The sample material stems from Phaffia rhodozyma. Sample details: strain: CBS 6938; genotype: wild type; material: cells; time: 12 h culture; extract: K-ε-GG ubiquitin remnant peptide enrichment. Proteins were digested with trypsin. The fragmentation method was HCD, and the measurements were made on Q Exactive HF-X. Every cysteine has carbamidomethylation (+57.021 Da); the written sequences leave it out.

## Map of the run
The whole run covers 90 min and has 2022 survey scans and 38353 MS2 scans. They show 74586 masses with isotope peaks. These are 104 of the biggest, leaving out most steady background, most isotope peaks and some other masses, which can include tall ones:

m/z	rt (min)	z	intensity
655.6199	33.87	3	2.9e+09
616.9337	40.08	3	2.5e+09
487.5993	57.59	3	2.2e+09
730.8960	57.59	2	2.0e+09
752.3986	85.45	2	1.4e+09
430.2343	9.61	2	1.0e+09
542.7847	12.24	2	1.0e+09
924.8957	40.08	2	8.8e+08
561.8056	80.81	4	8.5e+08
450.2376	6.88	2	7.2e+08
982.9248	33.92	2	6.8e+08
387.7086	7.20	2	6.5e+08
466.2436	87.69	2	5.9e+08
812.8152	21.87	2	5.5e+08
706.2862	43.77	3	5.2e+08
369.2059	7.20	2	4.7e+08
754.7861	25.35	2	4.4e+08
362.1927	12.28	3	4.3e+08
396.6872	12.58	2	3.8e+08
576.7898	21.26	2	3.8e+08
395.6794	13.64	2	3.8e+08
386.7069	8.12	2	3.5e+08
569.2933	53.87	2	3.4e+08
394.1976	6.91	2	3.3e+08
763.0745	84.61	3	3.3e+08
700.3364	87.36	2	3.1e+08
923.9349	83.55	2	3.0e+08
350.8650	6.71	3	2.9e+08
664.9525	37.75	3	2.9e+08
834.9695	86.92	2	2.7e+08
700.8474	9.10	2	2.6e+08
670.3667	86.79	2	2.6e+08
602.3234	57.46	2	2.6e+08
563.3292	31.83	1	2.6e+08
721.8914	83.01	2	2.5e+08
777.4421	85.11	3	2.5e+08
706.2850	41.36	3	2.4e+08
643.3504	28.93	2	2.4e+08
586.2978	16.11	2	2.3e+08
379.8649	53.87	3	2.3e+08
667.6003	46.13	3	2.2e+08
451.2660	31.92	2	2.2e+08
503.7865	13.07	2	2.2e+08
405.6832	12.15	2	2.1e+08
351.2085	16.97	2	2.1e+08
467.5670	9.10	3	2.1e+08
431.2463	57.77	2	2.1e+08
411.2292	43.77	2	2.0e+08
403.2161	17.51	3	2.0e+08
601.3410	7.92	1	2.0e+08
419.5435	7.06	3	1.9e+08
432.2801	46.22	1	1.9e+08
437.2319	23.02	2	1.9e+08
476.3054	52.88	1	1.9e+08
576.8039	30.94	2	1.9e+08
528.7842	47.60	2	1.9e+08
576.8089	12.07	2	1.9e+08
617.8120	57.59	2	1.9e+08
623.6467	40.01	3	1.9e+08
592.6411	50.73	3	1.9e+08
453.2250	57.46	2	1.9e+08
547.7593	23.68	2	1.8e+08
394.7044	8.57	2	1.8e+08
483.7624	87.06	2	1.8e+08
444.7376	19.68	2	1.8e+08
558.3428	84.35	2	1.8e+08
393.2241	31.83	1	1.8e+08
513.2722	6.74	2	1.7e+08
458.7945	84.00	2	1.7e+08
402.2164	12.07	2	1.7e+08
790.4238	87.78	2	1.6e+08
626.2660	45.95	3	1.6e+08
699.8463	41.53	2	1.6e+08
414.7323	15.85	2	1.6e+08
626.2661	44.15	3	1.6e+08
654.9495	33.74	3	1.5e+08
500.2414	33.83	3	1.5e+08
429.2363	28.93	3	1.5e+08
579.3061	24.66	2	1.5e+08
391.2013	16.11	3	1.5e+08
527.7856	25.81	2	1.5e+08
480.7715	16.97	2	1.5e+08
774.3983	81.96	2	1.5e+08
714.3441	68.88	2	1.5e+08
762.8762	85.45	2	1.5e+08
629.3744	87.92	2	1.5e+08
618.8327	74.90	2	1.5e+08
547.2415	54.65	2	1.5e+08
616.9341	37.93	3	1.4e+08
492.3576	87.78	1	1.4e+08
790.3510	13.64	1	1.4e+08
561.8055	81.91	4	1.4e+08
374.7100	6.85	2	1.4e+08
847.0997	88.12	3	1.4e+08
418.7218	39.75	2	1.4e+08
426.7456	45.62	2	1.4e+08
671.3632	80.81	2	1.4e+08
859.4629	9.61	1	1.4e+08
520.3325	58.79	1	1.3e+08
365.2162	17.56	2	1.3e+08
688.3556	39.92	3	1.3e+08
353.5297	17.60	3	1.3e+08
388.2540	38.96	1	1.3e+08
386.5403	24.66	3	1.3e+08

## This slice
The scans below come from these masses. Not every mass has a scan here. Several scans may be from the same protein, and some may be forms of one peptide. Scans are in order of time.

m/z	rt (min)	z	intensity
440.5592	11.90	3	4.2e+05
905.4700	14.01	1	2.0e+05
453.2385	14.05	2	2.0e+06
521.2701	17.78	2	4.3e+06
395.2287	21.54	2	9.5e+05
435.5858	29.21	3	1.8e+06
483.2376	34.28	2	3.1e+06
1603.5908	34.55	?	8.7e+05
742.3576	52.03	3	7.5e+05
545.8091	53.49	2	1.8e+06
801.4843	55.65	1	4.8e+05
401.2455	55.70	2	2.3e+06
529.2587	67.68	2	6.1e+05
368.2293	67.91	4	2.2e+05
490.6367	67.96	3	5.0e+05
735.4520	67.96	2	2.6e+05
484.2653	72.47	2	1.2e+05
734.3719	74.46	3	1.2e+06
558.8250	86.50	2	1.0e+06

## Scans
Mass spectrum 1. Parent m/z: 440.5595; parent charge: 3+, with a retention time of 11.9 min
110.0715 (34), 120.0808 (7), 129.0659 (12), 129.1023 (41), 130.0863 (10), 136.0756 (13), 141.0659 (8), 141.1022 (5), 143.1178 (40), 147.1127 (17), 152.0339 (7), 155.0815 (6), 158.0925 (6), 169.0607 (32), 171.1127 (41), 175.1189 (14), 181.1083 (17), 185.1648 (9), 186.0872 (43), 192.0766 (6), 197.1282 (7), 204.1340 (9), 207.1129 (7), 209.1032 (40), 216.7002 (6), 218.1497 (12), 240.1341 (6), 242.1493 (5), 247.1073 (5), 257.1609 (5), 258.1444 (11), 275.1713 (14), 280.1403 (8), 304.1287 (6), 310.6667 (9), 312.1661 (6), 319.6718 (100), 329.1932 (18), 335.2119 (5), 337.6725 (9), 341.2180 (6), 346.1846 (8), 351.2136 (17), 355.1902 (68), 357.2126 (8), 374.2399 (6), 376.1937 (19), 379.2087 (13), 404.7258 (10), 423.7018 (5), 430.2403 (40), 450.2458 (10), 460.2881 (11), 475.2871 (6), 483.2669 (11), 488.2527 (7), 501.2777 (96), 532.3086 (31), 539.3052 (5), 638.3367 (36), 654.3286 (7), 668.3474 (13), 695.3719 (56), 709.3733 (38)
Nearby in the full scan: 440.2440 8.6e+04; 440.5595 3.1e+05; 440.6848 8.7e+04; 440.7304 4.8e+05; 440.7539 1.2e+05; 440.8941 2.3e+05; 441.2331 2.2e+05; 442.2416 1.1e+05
Explained peaks: 147.1127 [y1 +K]; 218.1497 [y2 +A]; 460.2881 [y3 +K[GG]]; 357.2126 [b3 +KID]; 488.2527 [b4 +M]; 129.1023 [y1-H2O]; 130.0863 [y1-NH3]
Call: KIDMENEK[GG]AK
Assignment confidence: 90%
Close rivals: none close
Source protein: Vacuolar-sorting protein SNF7 (A0A0F7SE82, Phaffia rhodozyma)

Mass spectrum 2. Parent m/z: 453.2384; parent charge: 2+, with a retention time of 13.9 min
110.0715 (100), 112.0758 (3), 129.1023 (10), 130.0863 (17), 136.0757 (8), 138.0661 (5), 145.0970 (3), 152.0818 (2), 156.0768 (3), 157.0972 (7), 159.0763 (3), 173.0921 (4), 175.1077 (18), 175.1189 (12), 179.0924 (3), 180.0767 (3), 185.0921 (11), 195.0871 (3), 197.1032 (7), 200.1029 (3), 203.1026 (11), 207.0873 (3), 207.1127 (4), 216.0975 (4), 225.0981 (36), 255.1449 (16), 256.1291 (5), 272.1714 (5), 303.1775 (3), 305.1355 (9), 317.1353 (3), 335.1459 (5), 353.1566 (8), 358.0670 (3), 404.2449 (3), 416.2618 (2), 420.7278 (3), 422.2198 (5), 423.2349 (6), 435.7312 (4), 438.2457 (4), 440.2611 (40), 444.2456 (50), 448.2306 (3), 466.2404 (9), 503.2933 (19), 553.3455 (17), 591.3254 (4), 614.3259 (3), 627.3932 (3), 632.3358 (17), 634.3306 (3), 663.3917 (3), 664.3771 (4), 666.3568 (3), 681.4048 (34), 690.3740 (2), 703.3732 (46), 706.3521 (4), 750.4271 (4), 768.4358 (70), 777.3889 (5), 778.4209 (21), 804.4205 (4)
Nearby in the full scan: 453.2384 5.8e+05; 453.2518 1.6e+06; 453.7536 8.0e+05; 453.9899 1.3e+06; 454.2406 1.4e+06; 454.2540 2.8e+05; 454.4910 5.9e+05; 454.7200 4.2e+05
Explained peaks: 175.1189 [y1 +R]; 303.1775 [y2 +Q]; 416.2618 [y3 +L]; 503.2933 [y4 +S]; 632.3358 [y5 +E]; 703.3732 [y6 +A]; 804.4205 [y7 +T]; 203.1026 [b2 +TT]; 614.3259 [y5-H2O]; 185.0921 [b2-H2O]; 256.1291 [b3-H2O]; 175.1077 [a2]
Call: TTAESLQR
Assignment confidence: 99%
Close rivals: none close
Source protein: Maintenance of telomere capping protein 1, Mtc1 (A0A0F7SXR4, Phaffia rhodozyma)
Probably co-isolated: HSQLPAPR (2+, m/z 453.25): 225.0981 [b2]; 272.1714 [y2]; 353.1566 [b3]; 440.2611 [y4]; 466.2404 [b4]; 553.3455 [y5]; 634.3306 [b6]; 681.4048 [y6]; 768.4358 [y7]

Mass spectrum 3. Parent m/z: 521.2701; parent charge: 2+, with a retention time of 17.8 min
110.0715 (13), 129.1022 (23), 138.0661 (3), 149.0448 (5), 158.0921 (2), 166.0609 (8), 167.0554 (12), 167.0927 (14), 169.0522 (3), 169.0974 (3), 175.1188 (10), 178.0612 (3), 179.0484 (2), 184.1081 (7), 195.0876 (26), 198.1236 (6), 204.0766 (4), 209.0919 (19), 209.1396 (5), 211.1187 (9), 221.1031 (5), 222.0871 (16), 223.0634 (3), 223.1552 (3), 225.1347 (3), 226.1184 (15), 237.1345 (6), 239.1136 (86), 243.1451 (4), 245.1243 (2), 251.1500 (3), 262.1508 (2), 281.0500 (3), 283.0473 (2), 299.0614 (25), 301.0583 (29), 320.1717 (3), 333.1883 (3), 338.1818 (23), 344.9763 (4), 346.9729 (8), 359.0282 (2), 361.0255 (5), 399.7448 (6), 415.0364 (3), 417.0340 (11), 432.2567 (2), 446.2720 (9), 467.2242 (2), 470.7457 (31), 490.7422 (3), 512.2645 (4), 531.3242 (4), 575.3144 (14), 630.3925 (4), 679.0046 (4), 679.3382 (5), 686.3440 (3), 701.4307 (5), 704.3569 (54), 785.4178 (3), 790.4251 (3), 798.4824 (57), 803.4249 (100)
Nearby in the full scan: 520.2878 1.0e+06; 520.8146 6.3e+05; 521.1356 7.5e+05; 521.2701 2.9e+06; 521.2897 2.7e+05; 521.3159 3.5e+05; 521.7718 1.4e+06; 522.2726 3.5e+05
Explained peaks: 175.1188 [y1 +R]; 262.1508 [y2 +S]; 333.1883 [y3 +A]; 446.2720 [y4 +L]; 575.3144 [y5 +E]; 704.3569 [y6 +E]; 803.4249 [y7 +V]; 470.7457 [y8++ +H]; 239.1136 [b2 +TH]; 338.1818 [b3 +V]; 467.2242 [b4 +E]; 158.0921 [y1-NH3]; 245.1243 [y2-NH3]; 686.3440 [y6-H2O]; 785.4178 [y7-H2O]; 221.1031 [b2-H2O]; 320.1717 [b3-H2O]; 211.1187 [a2]; 512.2645 [p-H2O++]; 209.1396 [internal HV-CO]; 237.1345 [internal HV]; 110.0715 [immonium H]
Call: THVEELASR
Assignment confidence: 99%
Close rivals: none close
Source protein: Phosphoacetylglucosamine mutase (A0A0F7SHR8, Phaffia rhodozyma)

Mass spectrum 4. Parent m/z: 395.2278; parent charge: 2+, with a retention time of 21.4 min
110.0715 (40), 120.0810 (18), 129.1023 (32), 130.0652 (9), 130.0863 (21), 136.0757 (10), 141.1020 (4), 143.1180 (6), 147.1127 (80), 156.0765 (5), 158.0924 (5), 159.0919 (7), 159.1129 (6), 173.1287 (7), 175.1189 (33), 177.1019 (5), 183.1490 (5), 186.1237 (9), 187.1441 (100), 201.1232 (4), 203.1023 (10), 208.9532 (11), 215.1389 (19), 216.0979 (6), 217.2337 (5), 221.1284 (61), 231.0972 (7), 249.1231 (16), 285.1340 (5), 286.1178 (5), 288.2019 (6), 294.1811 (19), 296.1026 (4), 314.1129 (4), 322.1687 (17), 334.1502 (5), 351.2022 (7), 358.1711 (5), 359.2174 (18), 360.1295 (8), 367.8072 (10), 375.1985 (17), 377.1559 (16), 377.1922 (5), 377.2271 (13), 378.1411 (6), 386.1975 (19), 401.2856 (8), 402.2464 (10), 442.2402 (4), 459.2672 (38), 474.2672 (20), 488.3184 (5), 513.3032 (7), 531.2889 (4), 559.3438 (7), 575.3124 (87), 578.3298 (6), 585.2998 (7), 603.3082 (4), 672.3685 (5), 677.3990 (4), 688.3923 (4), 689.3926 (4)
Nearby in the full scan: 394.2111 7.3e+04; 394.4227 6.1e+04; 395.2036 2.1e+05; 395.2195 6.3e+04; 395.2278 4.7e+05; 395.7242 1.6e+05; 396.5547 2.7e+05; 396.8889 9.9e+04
Explained peaks: 175.1189 [y1 +R]; 375.1985 [y3 +AE]; 474.2672 [y4 +V]; 575.3124 [y5 +T]; 688.3923 [y6 +L]; 215.1389 [b2 +TL]; 158.0924 [y1-NH3]; 358.1711 [y3-NH3]; 187.1441 [a2]
Call: TLTVAER
Assignment confidence: 85%
Close rivals: none close
Source protein: Uncharacterized protein (A0A0F7SWS5, Phaffia rhodozyma)

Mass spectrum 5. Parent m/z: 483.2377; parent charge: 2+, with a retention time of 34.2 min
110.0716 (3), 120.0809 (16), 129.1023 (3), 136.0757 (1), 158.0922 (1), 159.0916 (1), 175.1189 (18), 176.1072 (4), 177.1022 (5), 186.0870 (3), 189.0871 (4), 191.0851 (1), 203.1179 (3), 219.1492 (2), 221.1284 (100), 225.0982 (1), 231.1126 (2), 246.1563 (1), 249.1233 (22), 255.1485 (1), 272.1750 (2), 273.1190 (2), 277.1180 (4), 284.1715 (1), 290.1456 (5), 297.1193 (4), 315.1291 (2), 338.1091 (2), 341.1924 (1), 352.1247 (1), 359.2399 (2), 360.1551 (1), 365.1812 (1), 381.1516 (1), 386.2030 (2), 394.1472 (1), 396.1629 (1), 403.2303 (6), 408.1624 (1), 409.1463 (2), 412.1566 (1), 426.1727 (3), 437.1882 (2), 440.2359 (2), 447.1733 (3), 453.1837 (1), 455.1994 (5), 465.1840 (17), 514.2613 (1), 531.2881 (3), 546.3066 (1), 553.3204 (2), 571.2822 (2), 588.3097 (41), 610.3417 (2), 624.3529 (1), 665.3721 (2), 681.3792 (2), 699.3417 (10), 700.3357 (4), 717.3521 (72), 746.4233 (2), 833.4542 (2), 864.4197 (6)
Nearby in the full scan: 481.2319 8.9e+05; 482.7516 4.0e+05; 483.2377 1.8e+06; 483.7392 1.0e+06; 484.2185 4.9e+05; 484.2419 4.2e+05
Explained peaks: 175.1189 [y1 +R]; 290.1456 [y2 +D]; 403.2303 [y3 +L]; 531.2881 [y4 +Q]; 588.3097 [y5 +G]; 717.3521 [y6 +E]; 864.4197 [y7 +F]; 249.1233 [b2 +TF]; 158.0922 [y1-NH3]; 273.1190 [y2-NH3]; 386.2030 [y3-NH3]; 514.2613 [y4-NH3]; 571.2822 [y5-NH3]; 699.3417 [y6-H2O]; 231.1126 [b2-H2O]; 360.1551 [b3-H2O]; 221.1284 [a2]; 186.0870 [internal GQ]; 277.1180 [internal FE]; 297.1193 [internal EGQ-H2O]; 315.1291 [internal EGQ]; 120.0809 [immonium F]
Call: TFEGQLDR
Assignment confidence: 99%
Close rivals: none close
Source protein: Vacuolar-sorting protein SNF7 (A0A0F7SE82, Phaffia rhodozyma)

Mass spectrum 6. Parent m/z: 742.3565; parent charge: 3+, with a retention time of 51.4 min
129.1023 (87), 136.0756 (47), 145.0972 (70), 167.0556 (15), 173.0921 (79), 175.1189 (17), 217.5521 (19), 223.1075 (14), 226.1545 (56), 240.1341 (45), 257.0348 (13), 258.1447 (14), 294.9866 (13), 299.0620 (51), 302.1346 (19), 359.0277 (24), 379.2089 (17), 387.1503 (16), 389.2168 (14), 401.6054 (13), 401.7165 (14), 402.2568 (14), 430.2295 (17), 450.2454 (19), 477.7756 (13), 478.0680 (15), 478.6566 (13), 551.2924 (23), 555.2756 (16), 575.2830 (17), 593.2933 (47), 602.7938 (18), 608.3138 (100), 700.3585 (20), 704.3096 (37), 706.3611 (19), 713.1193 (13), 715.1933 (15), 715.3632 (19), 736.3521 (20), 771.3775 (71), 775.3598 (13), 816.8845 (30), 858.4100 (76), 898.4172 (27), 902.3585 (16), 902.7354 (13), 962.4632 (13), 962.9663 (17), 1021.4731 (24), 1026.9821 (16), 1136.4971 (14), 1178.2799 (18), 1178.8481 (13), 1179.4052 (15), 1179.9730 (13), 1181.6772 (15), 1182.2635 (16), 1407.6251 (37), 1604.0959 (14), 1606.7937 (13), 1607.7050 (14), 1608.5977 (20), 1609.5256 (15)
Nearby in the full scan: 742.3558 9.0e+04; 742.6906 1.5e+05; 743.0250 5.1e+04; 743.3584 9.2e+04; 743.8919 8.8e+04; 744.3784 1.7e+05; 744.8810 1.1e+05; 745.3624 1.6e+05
Explained peaks: 175.1189 [y1 +R]; 379.2089 [y3 +GF]; 450.2454 [y4 +A]; 551.2924 [y5 +T]; 608.3138 [y6 +G]; 771.3775 [y7 +Y]; 858.4100 [y8 +S]; 1021.4731 [y9 +Y]; 1136.4971 [y10 +D]; 1407.6251 [y13 +PSS]; 704.3096 [y13++]; 816.8845 [y15++ +PK]; 898.4172 [y16++ +Y]; 962.4632 [y17++ +K]; 1026.9821 [y18++ +E]; 173.0921 [b2 +TA]; 302.1346 [b3 +E]; 430.2295 [b4 +K]; 593.2933 [b5 +Y]; 602.7938 [b11++]; 575.2830 [b5-H2O]; 145.0972 [a2]; 736.3521 [p-H2O+++]; 226.1545 [internal PK]; 240.1341 [internal EK-H2O]; 258.1447 [internal EK]; 387.1503 [internal PSSD]; 389.2168 [internal KYP]; 136.0756 [immonium Y]; 962.9663 [y17++ isotope]
Call: TAEKYPKPSSDYSYGTAGFR
Assignment confidence: 99%
Close rivals: none close
Source protein: Phosphoacetylglucosamine mutase (A0A0F7SHR8, Phaffia rhodozyma)

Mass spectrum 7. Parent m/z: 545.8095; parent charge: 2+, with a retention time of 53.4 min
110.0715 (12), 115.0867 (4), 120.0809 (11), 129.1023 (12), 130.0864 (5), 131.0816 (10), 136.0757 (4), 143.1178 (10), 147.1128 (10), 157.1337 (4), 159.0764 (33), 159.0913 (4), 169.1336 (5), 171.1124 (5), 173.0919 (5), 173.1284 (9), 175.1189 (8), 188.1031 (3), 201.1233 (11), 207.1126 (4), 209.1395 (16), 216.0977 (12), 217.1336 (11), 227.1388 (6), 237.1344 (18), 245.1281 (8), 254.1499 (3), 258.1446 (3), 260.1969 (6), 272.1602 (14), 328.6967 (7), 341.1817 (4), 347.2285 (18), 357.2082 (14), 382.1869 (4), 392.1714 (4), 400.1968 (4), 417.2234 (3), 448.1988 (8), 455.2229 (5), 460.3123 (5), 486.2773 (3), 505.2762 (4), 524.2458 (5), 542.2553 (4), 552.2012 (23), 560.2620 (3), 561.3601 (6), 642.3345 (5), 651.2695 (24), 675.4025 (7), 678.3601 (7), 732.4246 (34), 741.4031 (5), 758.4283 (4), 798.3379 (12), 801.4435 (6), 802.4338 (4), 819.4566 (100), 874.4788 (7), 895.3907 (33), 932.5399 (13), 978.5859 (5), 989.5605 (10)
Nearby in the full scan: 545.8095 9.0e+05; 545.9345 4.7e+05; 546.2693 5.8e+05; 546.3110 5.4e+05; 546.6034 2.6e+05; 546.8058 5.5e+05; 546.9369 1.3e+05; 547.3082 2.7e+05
Explained peaks: 147.1128 [y1 +K]; 260.1969 [y2 +L]; 347.2285 [y3 +S]; 460.3123 [y4 +L]; 561.3601 [y5 +T]; 675.4025 [y6 +N]; 732.4246 [y7 +G]; 819.4566 [y8 +S]; 932.5399 [y9 +L]; 989.5605 [y10 +G]; 159.0764 [b2 +TG]; 272.1602 [b3 +L]; 129.1023 [y1-H2O]; 130.0864 [y1-NH3]; 801.4435 [y8-H2O]; 802.4338 [y8-NH3]; 486.2773 [y10-H2O++]; 254.1499 [b3-H2O]; 341.1817 [b4-H2O]; 131.0816 [a2]; 143.1178 [internal GL-CO]; 171.1124 [internal GL]; 173.1284 [internal LS-CO]; 188.1031 [internal NT-CO]; 201.1233 [internal LS]; 216.0977 [internal NT]; 258.1446 [internal GLS]
Call: TGLSGNTLSLK
Assignment confidence: 99%
Close rivals: none close
Source protein: Uncharacterized protein (A0A0F7SNZ8, Phaffia rhodozyma)

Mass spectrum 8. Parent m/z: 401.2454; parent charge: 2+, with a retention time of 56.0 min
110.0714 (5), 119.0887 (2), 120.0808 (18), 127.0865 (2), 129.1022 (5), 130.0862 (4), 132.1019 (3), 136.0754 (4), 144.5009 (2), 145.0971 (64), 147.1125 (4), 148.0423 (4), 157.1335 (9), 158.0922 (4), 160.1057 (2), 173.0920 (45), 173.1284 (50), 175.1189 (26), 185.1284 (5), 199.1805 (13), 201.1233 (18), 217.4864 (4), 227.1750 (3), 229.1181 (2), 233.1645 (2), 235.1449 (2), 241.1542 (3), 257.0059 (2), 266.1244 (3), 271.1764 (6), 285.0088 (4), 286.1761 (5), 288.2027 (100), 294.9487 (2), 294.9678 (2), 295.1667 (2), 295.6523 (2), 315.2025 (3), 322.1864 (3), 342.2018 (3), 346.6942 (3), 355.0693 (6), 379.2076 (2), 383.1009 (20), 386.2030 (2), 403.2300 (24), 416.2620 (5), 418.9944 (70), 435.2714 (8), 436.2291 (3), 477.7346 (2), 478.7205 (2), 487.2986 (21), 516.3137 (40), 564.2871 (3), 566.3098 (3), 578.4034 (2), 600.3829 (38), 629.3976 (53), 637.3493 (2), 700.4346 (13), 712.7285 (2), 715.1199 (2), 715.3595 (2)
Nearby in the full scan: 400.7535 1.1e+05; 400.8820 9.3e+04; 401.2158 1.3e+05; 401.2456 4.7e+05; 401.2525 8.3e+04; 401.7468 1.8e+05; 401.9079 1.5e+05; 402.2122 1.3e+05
Explained peaks: 175.1189 [y1 +R]; 288.2027 [y2 +L]; 403.2300 [y3 +D]; 516.3137 [y4 +I]; 629.3976 [y5 +I]; 315.2025 [y5++]; 700.4346 [y6 +A]; 173.0920 [b2 +TA]; 286.1761 [b3 +I]; 158.0922 [y1-NH3]; 271.1764 [y2-NH3]; 386.2030 [y3-NH3]; 145.0971 [a2]; 157.1335 [internal AI-CO]; 185.1284 [internal AI]; 199.1805 [internal II-CO]; 201.1233 [internal ID-CO]; 227.1750 [internal II]; 229.1181 [internal ID]; 342.2018 [internal IID]
Call: TAIIDLR
Assignment confidence: 99%
Close rivals: none close
Source protein: Vacuolar-sorting protein SNF7 (A0A0F7SE82, Phaffia rhodozyma)

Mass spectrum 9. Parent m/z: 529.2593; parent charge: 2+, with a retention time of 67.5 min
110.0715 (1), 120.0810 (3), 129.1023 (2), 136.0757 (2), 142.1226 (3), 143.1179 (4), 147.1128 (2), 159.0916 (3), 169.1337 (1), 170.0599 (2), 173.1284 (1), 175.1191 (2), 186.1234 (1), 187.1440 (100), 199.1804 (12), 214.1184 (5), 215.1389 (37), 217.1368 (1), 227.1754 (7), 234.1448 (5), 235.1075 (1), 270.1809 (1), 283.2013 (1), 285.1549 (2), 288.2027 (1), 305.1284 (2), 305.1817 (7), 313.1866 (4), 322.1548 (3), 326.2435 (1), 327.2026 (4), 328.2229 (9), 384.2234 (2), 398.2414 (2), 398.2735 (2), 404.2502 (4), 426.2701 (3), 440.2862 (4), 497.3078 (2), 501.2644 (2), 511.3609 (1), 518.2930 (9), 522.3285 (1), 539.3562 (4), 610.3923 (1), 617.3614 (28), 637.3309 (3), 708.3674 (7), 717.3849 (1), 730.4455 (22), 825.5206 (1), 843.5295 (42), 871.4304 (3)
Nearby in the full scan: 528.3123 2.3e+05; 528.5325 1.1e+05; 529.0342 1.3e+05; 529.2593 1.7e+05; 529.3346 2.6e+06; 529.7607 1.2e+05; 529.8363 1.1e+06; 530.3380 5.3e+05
Explained peaks: 175.1191 [y1 +R]; 288.2027 [y2 +L]; 637.3309 [y5 +YGE]; 708.3674 [y6 +A]; 871.4304 [y7 +Y]; 322.1548 [a2]; 136.0757 [immonium Y]; 159.0916 [immonium W]
Call: WYAYGELR
Assignment confidence: 90%
Close rivals: none close
Source protein: Alpha-amylase (A0A0F7SMD9, Phaffia rhodozyma)
Probably co-isolated: TILIVNVASK (2+, m/z 529.33): 147.1128 [y1]; 215.1389 [b2]; 234.1448 [y2]; 305.1817 [y3]; 328.2229 [b3]; 404.2502 [y4]; 518.2930 [y5]; 617.3614 [y6]; 730.4455 [y7]; 843.5295 [y8]

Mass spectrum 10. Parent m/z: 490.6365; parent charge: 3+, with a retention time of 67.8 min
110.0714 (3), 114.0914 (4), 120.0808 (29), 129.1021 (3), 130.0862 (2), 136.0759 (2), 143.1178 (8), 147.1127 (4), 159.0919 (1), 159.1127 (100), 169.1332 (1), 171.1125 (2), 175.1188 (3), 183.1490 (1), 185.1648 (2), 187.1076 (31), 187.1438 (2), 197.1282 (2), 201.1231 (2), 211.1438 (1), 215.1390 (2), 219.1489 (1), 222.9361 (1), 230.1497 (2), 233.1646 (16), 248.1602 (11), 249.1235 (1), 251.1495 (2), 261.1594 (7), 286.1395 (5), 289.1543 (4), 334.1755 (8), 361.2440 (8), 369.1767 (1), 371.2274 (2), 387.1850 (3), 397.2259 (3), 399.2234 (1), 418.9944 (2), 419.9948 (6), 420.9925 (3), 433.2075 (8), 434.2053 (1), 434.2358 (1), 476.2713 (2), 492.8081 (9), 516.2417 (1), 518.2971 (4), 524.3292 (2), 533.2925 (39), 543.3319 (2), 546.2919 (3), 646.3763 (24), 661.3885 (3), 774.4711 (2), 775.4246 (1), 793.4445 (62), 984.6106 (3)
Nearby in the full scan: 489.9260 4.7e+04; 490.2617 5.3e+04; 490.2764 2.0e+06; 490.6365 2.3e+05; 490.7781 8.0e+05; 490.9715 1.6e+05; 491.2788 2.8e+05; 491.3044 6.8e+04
Explained peaks: 175.1188 [y1 +R]; 524.3292 [y4 +HIV]; 661.3885 [y5 +H]; 774.4711 [y6 +L]; 984.6106 [y8 +PI]; 492.8081 [y8++]; 543.3319 [y9++ +T]; 171.1125 [b2 +GI]; 143.1178 [a2]; 110.0714 [immonium H]
Call: GIITTPILHHIVR
Assignment confidence: 90%
Close rivals: none close
Source protein: Phosphoacetylglucosamine mutase (A0A0F7SHR8, Phaffia rhodozyma)

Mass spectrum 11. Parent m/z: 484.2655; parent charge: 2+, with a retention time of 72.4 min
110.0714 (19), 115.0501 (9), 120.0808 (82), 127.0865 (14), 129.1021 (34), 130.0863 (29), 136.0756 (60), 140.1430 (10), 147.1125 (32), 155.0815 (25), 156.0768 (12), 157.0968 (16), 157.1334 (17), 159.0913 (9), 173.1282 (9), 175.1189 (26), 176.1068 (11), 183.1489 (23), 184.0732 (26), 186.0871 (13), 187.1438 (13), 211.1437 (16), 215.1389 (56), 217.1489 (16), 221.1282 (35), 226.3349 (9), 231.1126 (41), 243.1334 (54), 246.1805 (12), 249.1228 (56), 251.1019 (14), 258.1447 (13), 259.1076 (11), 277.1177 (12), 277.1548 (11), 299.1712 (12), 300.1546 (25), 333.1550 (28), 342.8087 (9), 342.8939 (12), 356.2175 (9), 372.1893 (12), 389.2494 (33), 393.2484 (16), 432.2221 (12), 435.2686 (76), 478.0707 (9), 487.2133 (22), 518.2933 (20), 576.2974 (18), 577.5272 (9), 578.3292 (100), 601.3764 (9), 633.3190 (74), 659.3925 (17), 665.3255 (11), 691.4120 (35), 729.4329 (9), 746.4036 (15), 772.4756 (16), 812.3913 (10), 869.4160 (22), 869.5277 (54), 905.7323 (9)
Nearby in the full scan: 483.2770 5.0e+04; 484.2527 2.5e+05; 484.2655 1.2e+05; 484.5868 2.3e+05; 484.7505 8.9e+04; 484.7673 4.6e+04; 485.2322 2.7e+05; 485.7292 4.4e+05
Explained peaks: 147.1125 [y1 +K]; 246.1805 [y2 +V]; 393.2484 [y3 +F]; 578.3292 [y5 +GQ]; 691.4120 [y6 +I]; 277.1177 [b2 +EF]; 129.1021 [y1-H2O]; 130.0863 [y1-NH3]; 259.1076 [b2-H2O]; 372.1893 [b3-H2O]; 249.1228 [a2]; 299.1712 [internal IGQ]; 333.1550 [internal GQF]; 432.2221 [internal GQFV]; 120.0808 [immonium F]
Call: EFIGQFVK
Assignment confidence: 85%
Close rivals: none close
Source protein: Alpha-amylase (A0A0F7SMD9, Phaffia rhodozyma)

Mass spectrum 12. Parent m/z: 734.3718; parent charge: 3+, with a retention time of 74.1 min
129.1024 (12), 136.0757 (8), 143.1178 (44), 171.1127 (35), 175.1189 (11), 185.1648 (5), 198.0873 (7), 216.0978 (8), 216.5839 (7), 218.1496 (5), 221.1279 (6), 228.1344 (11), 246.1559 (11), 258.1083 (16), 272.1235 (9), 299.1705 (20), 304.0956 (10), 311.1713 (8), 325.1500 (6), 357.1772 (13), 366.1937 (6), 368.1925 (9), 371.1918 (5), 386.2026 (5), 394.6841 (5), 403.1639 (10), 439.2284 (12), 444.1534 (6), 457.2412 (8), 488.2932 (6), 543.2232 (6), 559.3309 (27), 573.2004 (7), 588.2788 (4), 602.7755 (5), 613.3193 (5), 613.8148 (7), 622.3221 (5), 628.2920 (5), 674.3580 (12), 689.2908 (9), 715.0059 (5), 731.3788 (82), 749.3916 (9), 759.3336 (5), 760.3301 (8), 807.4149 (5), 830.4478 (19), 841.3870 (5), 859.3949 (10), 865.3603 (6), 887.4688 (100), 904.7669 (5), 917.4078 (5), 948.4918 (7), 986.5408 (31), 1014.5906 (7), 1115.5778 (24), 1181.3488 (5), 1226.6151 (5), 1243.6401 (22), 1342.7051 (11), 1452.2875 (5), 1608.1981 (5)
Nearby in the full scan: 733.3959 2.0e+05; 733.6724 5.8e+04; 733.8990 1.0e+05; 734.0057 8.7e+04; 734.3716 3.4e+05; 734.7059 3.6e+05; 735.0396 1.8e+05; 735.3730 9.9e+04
Explained peaks: 175.1189 [y1 +R]; 246.1559 [y2 +A]; 488.2932 [y3 +K[GG]]; 559.3309 [y4 +A]; 674.3580 [y5 +D]; 731.3788 [y6 +G]; 366.1937 [y6++]; 830.4478 [y7 +V]; 887.4688 [y8 +G]; 986.5408 [y9 +V]; 1115.5778 [y10 +E]; 1243.6401 [y11 +Q]; 622.3221 [y11++]; 1342.7051 [y12 +V]; 807.4149 [y15++ +GDV]; 171.1127 [b2 +AV]; 299.1705 [b3 +Q]; 386.2026 [b4 +S]; 457.2412 [b5 +A]; 588.2788 [b6 +M]; 760.3301 [b8 +GD]; 859.3949 [b9 +V]; 1226.6151 [y11-NH3]; 613.3193 [y11-H2O++]; 613.8148 [y11-NH3++]; 368.1925 [b4-H2O]; 439.2284 [b5-H2O]; 841.3870 [b9-H2O]; 143.1178 [a2]; 198.0873 [internal QS-H2O]; 216.0978 [internal QS]; 228.1344 [internal VQ]; 258.1083 [internal QE]; 272.1235 [internal GDV]; 304.0956 [internal MGD]; 357.1772 [internal VQE]; 371.1918 [internal GDVV]; 403.1639 [internal MGDV]
Call: AVQSAMGDVVQEVGVGDAK[GG]AR
Assignment confidence: 99%
Close rivals: none close
Source protein: Maintenance of telomere capping protein 1, Mtc1 (A0A0F7SXR4, Phaffia rhodozyma)

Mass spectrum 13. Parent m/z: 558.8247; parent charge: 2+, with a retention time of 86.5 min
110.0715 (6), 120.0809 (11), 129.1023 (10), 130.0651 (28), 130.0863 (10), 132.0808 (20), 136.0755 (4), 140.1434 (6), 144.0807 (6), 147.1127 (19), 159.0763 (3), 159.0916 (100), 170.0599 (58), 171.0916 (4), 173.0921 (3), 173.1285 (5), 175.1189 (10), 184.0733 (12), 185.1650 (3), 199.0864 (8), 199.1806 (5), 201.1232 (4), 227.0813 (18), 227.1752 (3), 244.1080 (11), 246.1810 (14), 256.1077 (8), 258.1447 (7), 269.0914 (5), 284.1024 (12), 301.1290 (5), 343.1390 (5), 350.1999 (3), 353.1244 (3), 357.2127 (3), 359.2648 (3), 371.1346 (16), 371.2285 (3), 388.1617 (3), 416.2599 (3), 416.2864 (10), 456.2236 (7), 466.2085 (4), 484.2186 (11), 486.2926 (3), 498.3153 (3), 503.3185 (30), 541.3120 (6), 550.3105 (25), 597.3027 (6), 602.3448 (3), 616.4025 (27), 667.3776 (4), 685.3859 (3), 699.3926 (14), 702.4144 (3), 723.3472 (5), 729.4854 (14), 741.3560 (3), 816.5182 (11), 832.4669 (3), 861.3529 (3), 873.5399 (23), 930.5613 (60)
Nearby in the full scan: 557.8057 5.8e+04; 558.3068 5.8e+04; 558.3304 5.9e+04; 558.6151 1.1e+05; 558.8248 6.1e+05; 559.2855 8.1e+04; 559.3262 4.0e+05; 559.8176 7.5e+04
Explained peaks: 147.1127 [y1 +K]; 246.1810 [y2 +V]; 359.2648 [y3 +L]; 416.2864 [y4 +G]; 503.3185 [y5 +S]; 616.4025 [y6 +L]; 729.4854 [y7 +L]; 816.5182 [y8 +S]; 873.5399 [y9 +G]; 930.5613 [y10 +G]; 244.1080 [b2 +WG]; 301.1290 [b3 +G]; 388.1617 [b4 +S]; 129.1023 [y1-H2O]; 130.0863 [y1-NH3]; 486.2926 [y5-NH3]; 550.3105 [p-NH3++]; 173.1285 [internal SL-CO]; 199.1806 [internal LL-CO]; 201.1232 [internal SL]; 227.1752 [internal LL]; 258.1447 [internal GSL]; 357.2127 [internal SGLV]; 371.2285 [internal GSLL]; 159.0916 [immonium W]
Call: WGGSLLSGLVK
Assignment confidence: 99%
Close rivals: none close
Source protein: Maintenance of telomere capping protein 1, Mtc1 (A0A0F7SXR4, Phaffia rhodozyma)

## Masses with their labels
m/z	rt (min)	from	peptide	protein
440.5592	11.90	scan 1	KIDMENEK[GG]AK	Vacuolar-sorting protein SNF7 (A0A0F7SE82)
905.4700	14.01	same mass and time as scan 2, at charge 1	TTAESLQR	Maintenance of telomere capping protein 1, Mtc1 (A0A0F7SXR4)
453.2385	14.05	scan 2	TTAESLQR	Maintenance of telomere capping protein 1, Mtc1 (A0A0F7SXR4)
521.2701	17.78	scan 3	THVEELASR	Phosphoacetylglucosamine mutase (A0A0F7SHR8)
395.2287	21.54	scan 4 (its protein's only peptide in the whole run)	TLTVAER	Uncharacterized protein (A0A0F7SWS5) (rests on one peptide)
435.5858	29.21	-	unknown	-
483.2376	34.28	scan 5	TFEGQLDR	Vacuolar-sorting protein SNF7 (A0A0F7SE82)
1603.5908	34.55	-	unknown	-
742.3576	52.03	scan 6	TAEKYPKPSSDYSYGTAGFR	Phosphoacetylglucosamine mutase (A0A0F7SHR8)
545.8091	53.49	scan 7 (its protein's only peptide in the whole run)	TGLSGNTLSLK	Uncharacterized protein (A0A0F7SNZ8) (rests on one peptide)
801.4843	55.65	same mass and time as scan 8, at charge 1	TAIIDLR	Vacuolar-sorting protein SNF7 (A0A0F7SE82)
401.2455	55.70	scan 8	TAIIDLR	Vacuolar-sorting protein SNF7 (A0A0F7SE82)
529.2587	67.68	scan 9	WYAYGELR	Alpha-amylase (A0A0F7SMD9)
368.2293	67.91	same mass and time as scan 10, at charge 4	GIITTPILHHIVR	Phosphoacetylglucosamine mutase (A0A0F7SHR8)
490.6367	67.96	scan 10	GIITTPILHHIVR	Phosphoacetylglucosamine mutase (A0A0F7SHR8)
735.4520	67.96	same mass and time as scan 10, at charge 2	GIITTPILHHIVR	Phosphoacetylglucosamine mutase (A0A0F7SHR8)
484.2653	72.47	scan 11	EFIGQFVK	Alpha-amylase (A0A0F7SMD9)
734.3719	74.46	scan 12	AVQSAMGDVVQEVGVGDAK[GG]AR	Maintenance of telomere capping protein 1, Mtc1 (A0A0F7SXR4)
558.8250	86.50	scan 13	WGGSLLSGLVK	Maintenance of telomere capping protein 1, Mtc1 (A0A0F7SXR4)

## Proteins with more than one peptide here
- Scans 1, 5 and 8: 3 peptides of Vacuolar-sorting protein SNF7 (A0A0F7SE82, Phaffia rhodozyma). These scans cover residues 23-29, 45-54 and 73-80 of its 222 residues.
- Scans 2, 12 and 13: 3 peptides of Maintenance of telomere capping protein 1, Mtc1 (A0A0F7SXR4, Phaffia rhodozyma). These scans cover residues 179-186, 191-211 and 222-232 of its 494 residues.
- Scans 3, 6 and 10: 3 peptides of Phosphoacetylglucosamine mutase (A0A0F7SHR8, Phaffia rhodozyma). These scans cover residues 14-33, 174-186 and 566-574 of its 585 residues.
- Scans 9 and 11: 2 peptides of Alpha-amylase (A0A0F7SMD9, Phaffia rhodozyma). These scans cover residues 310-317 and 462-469 of its 562 residues.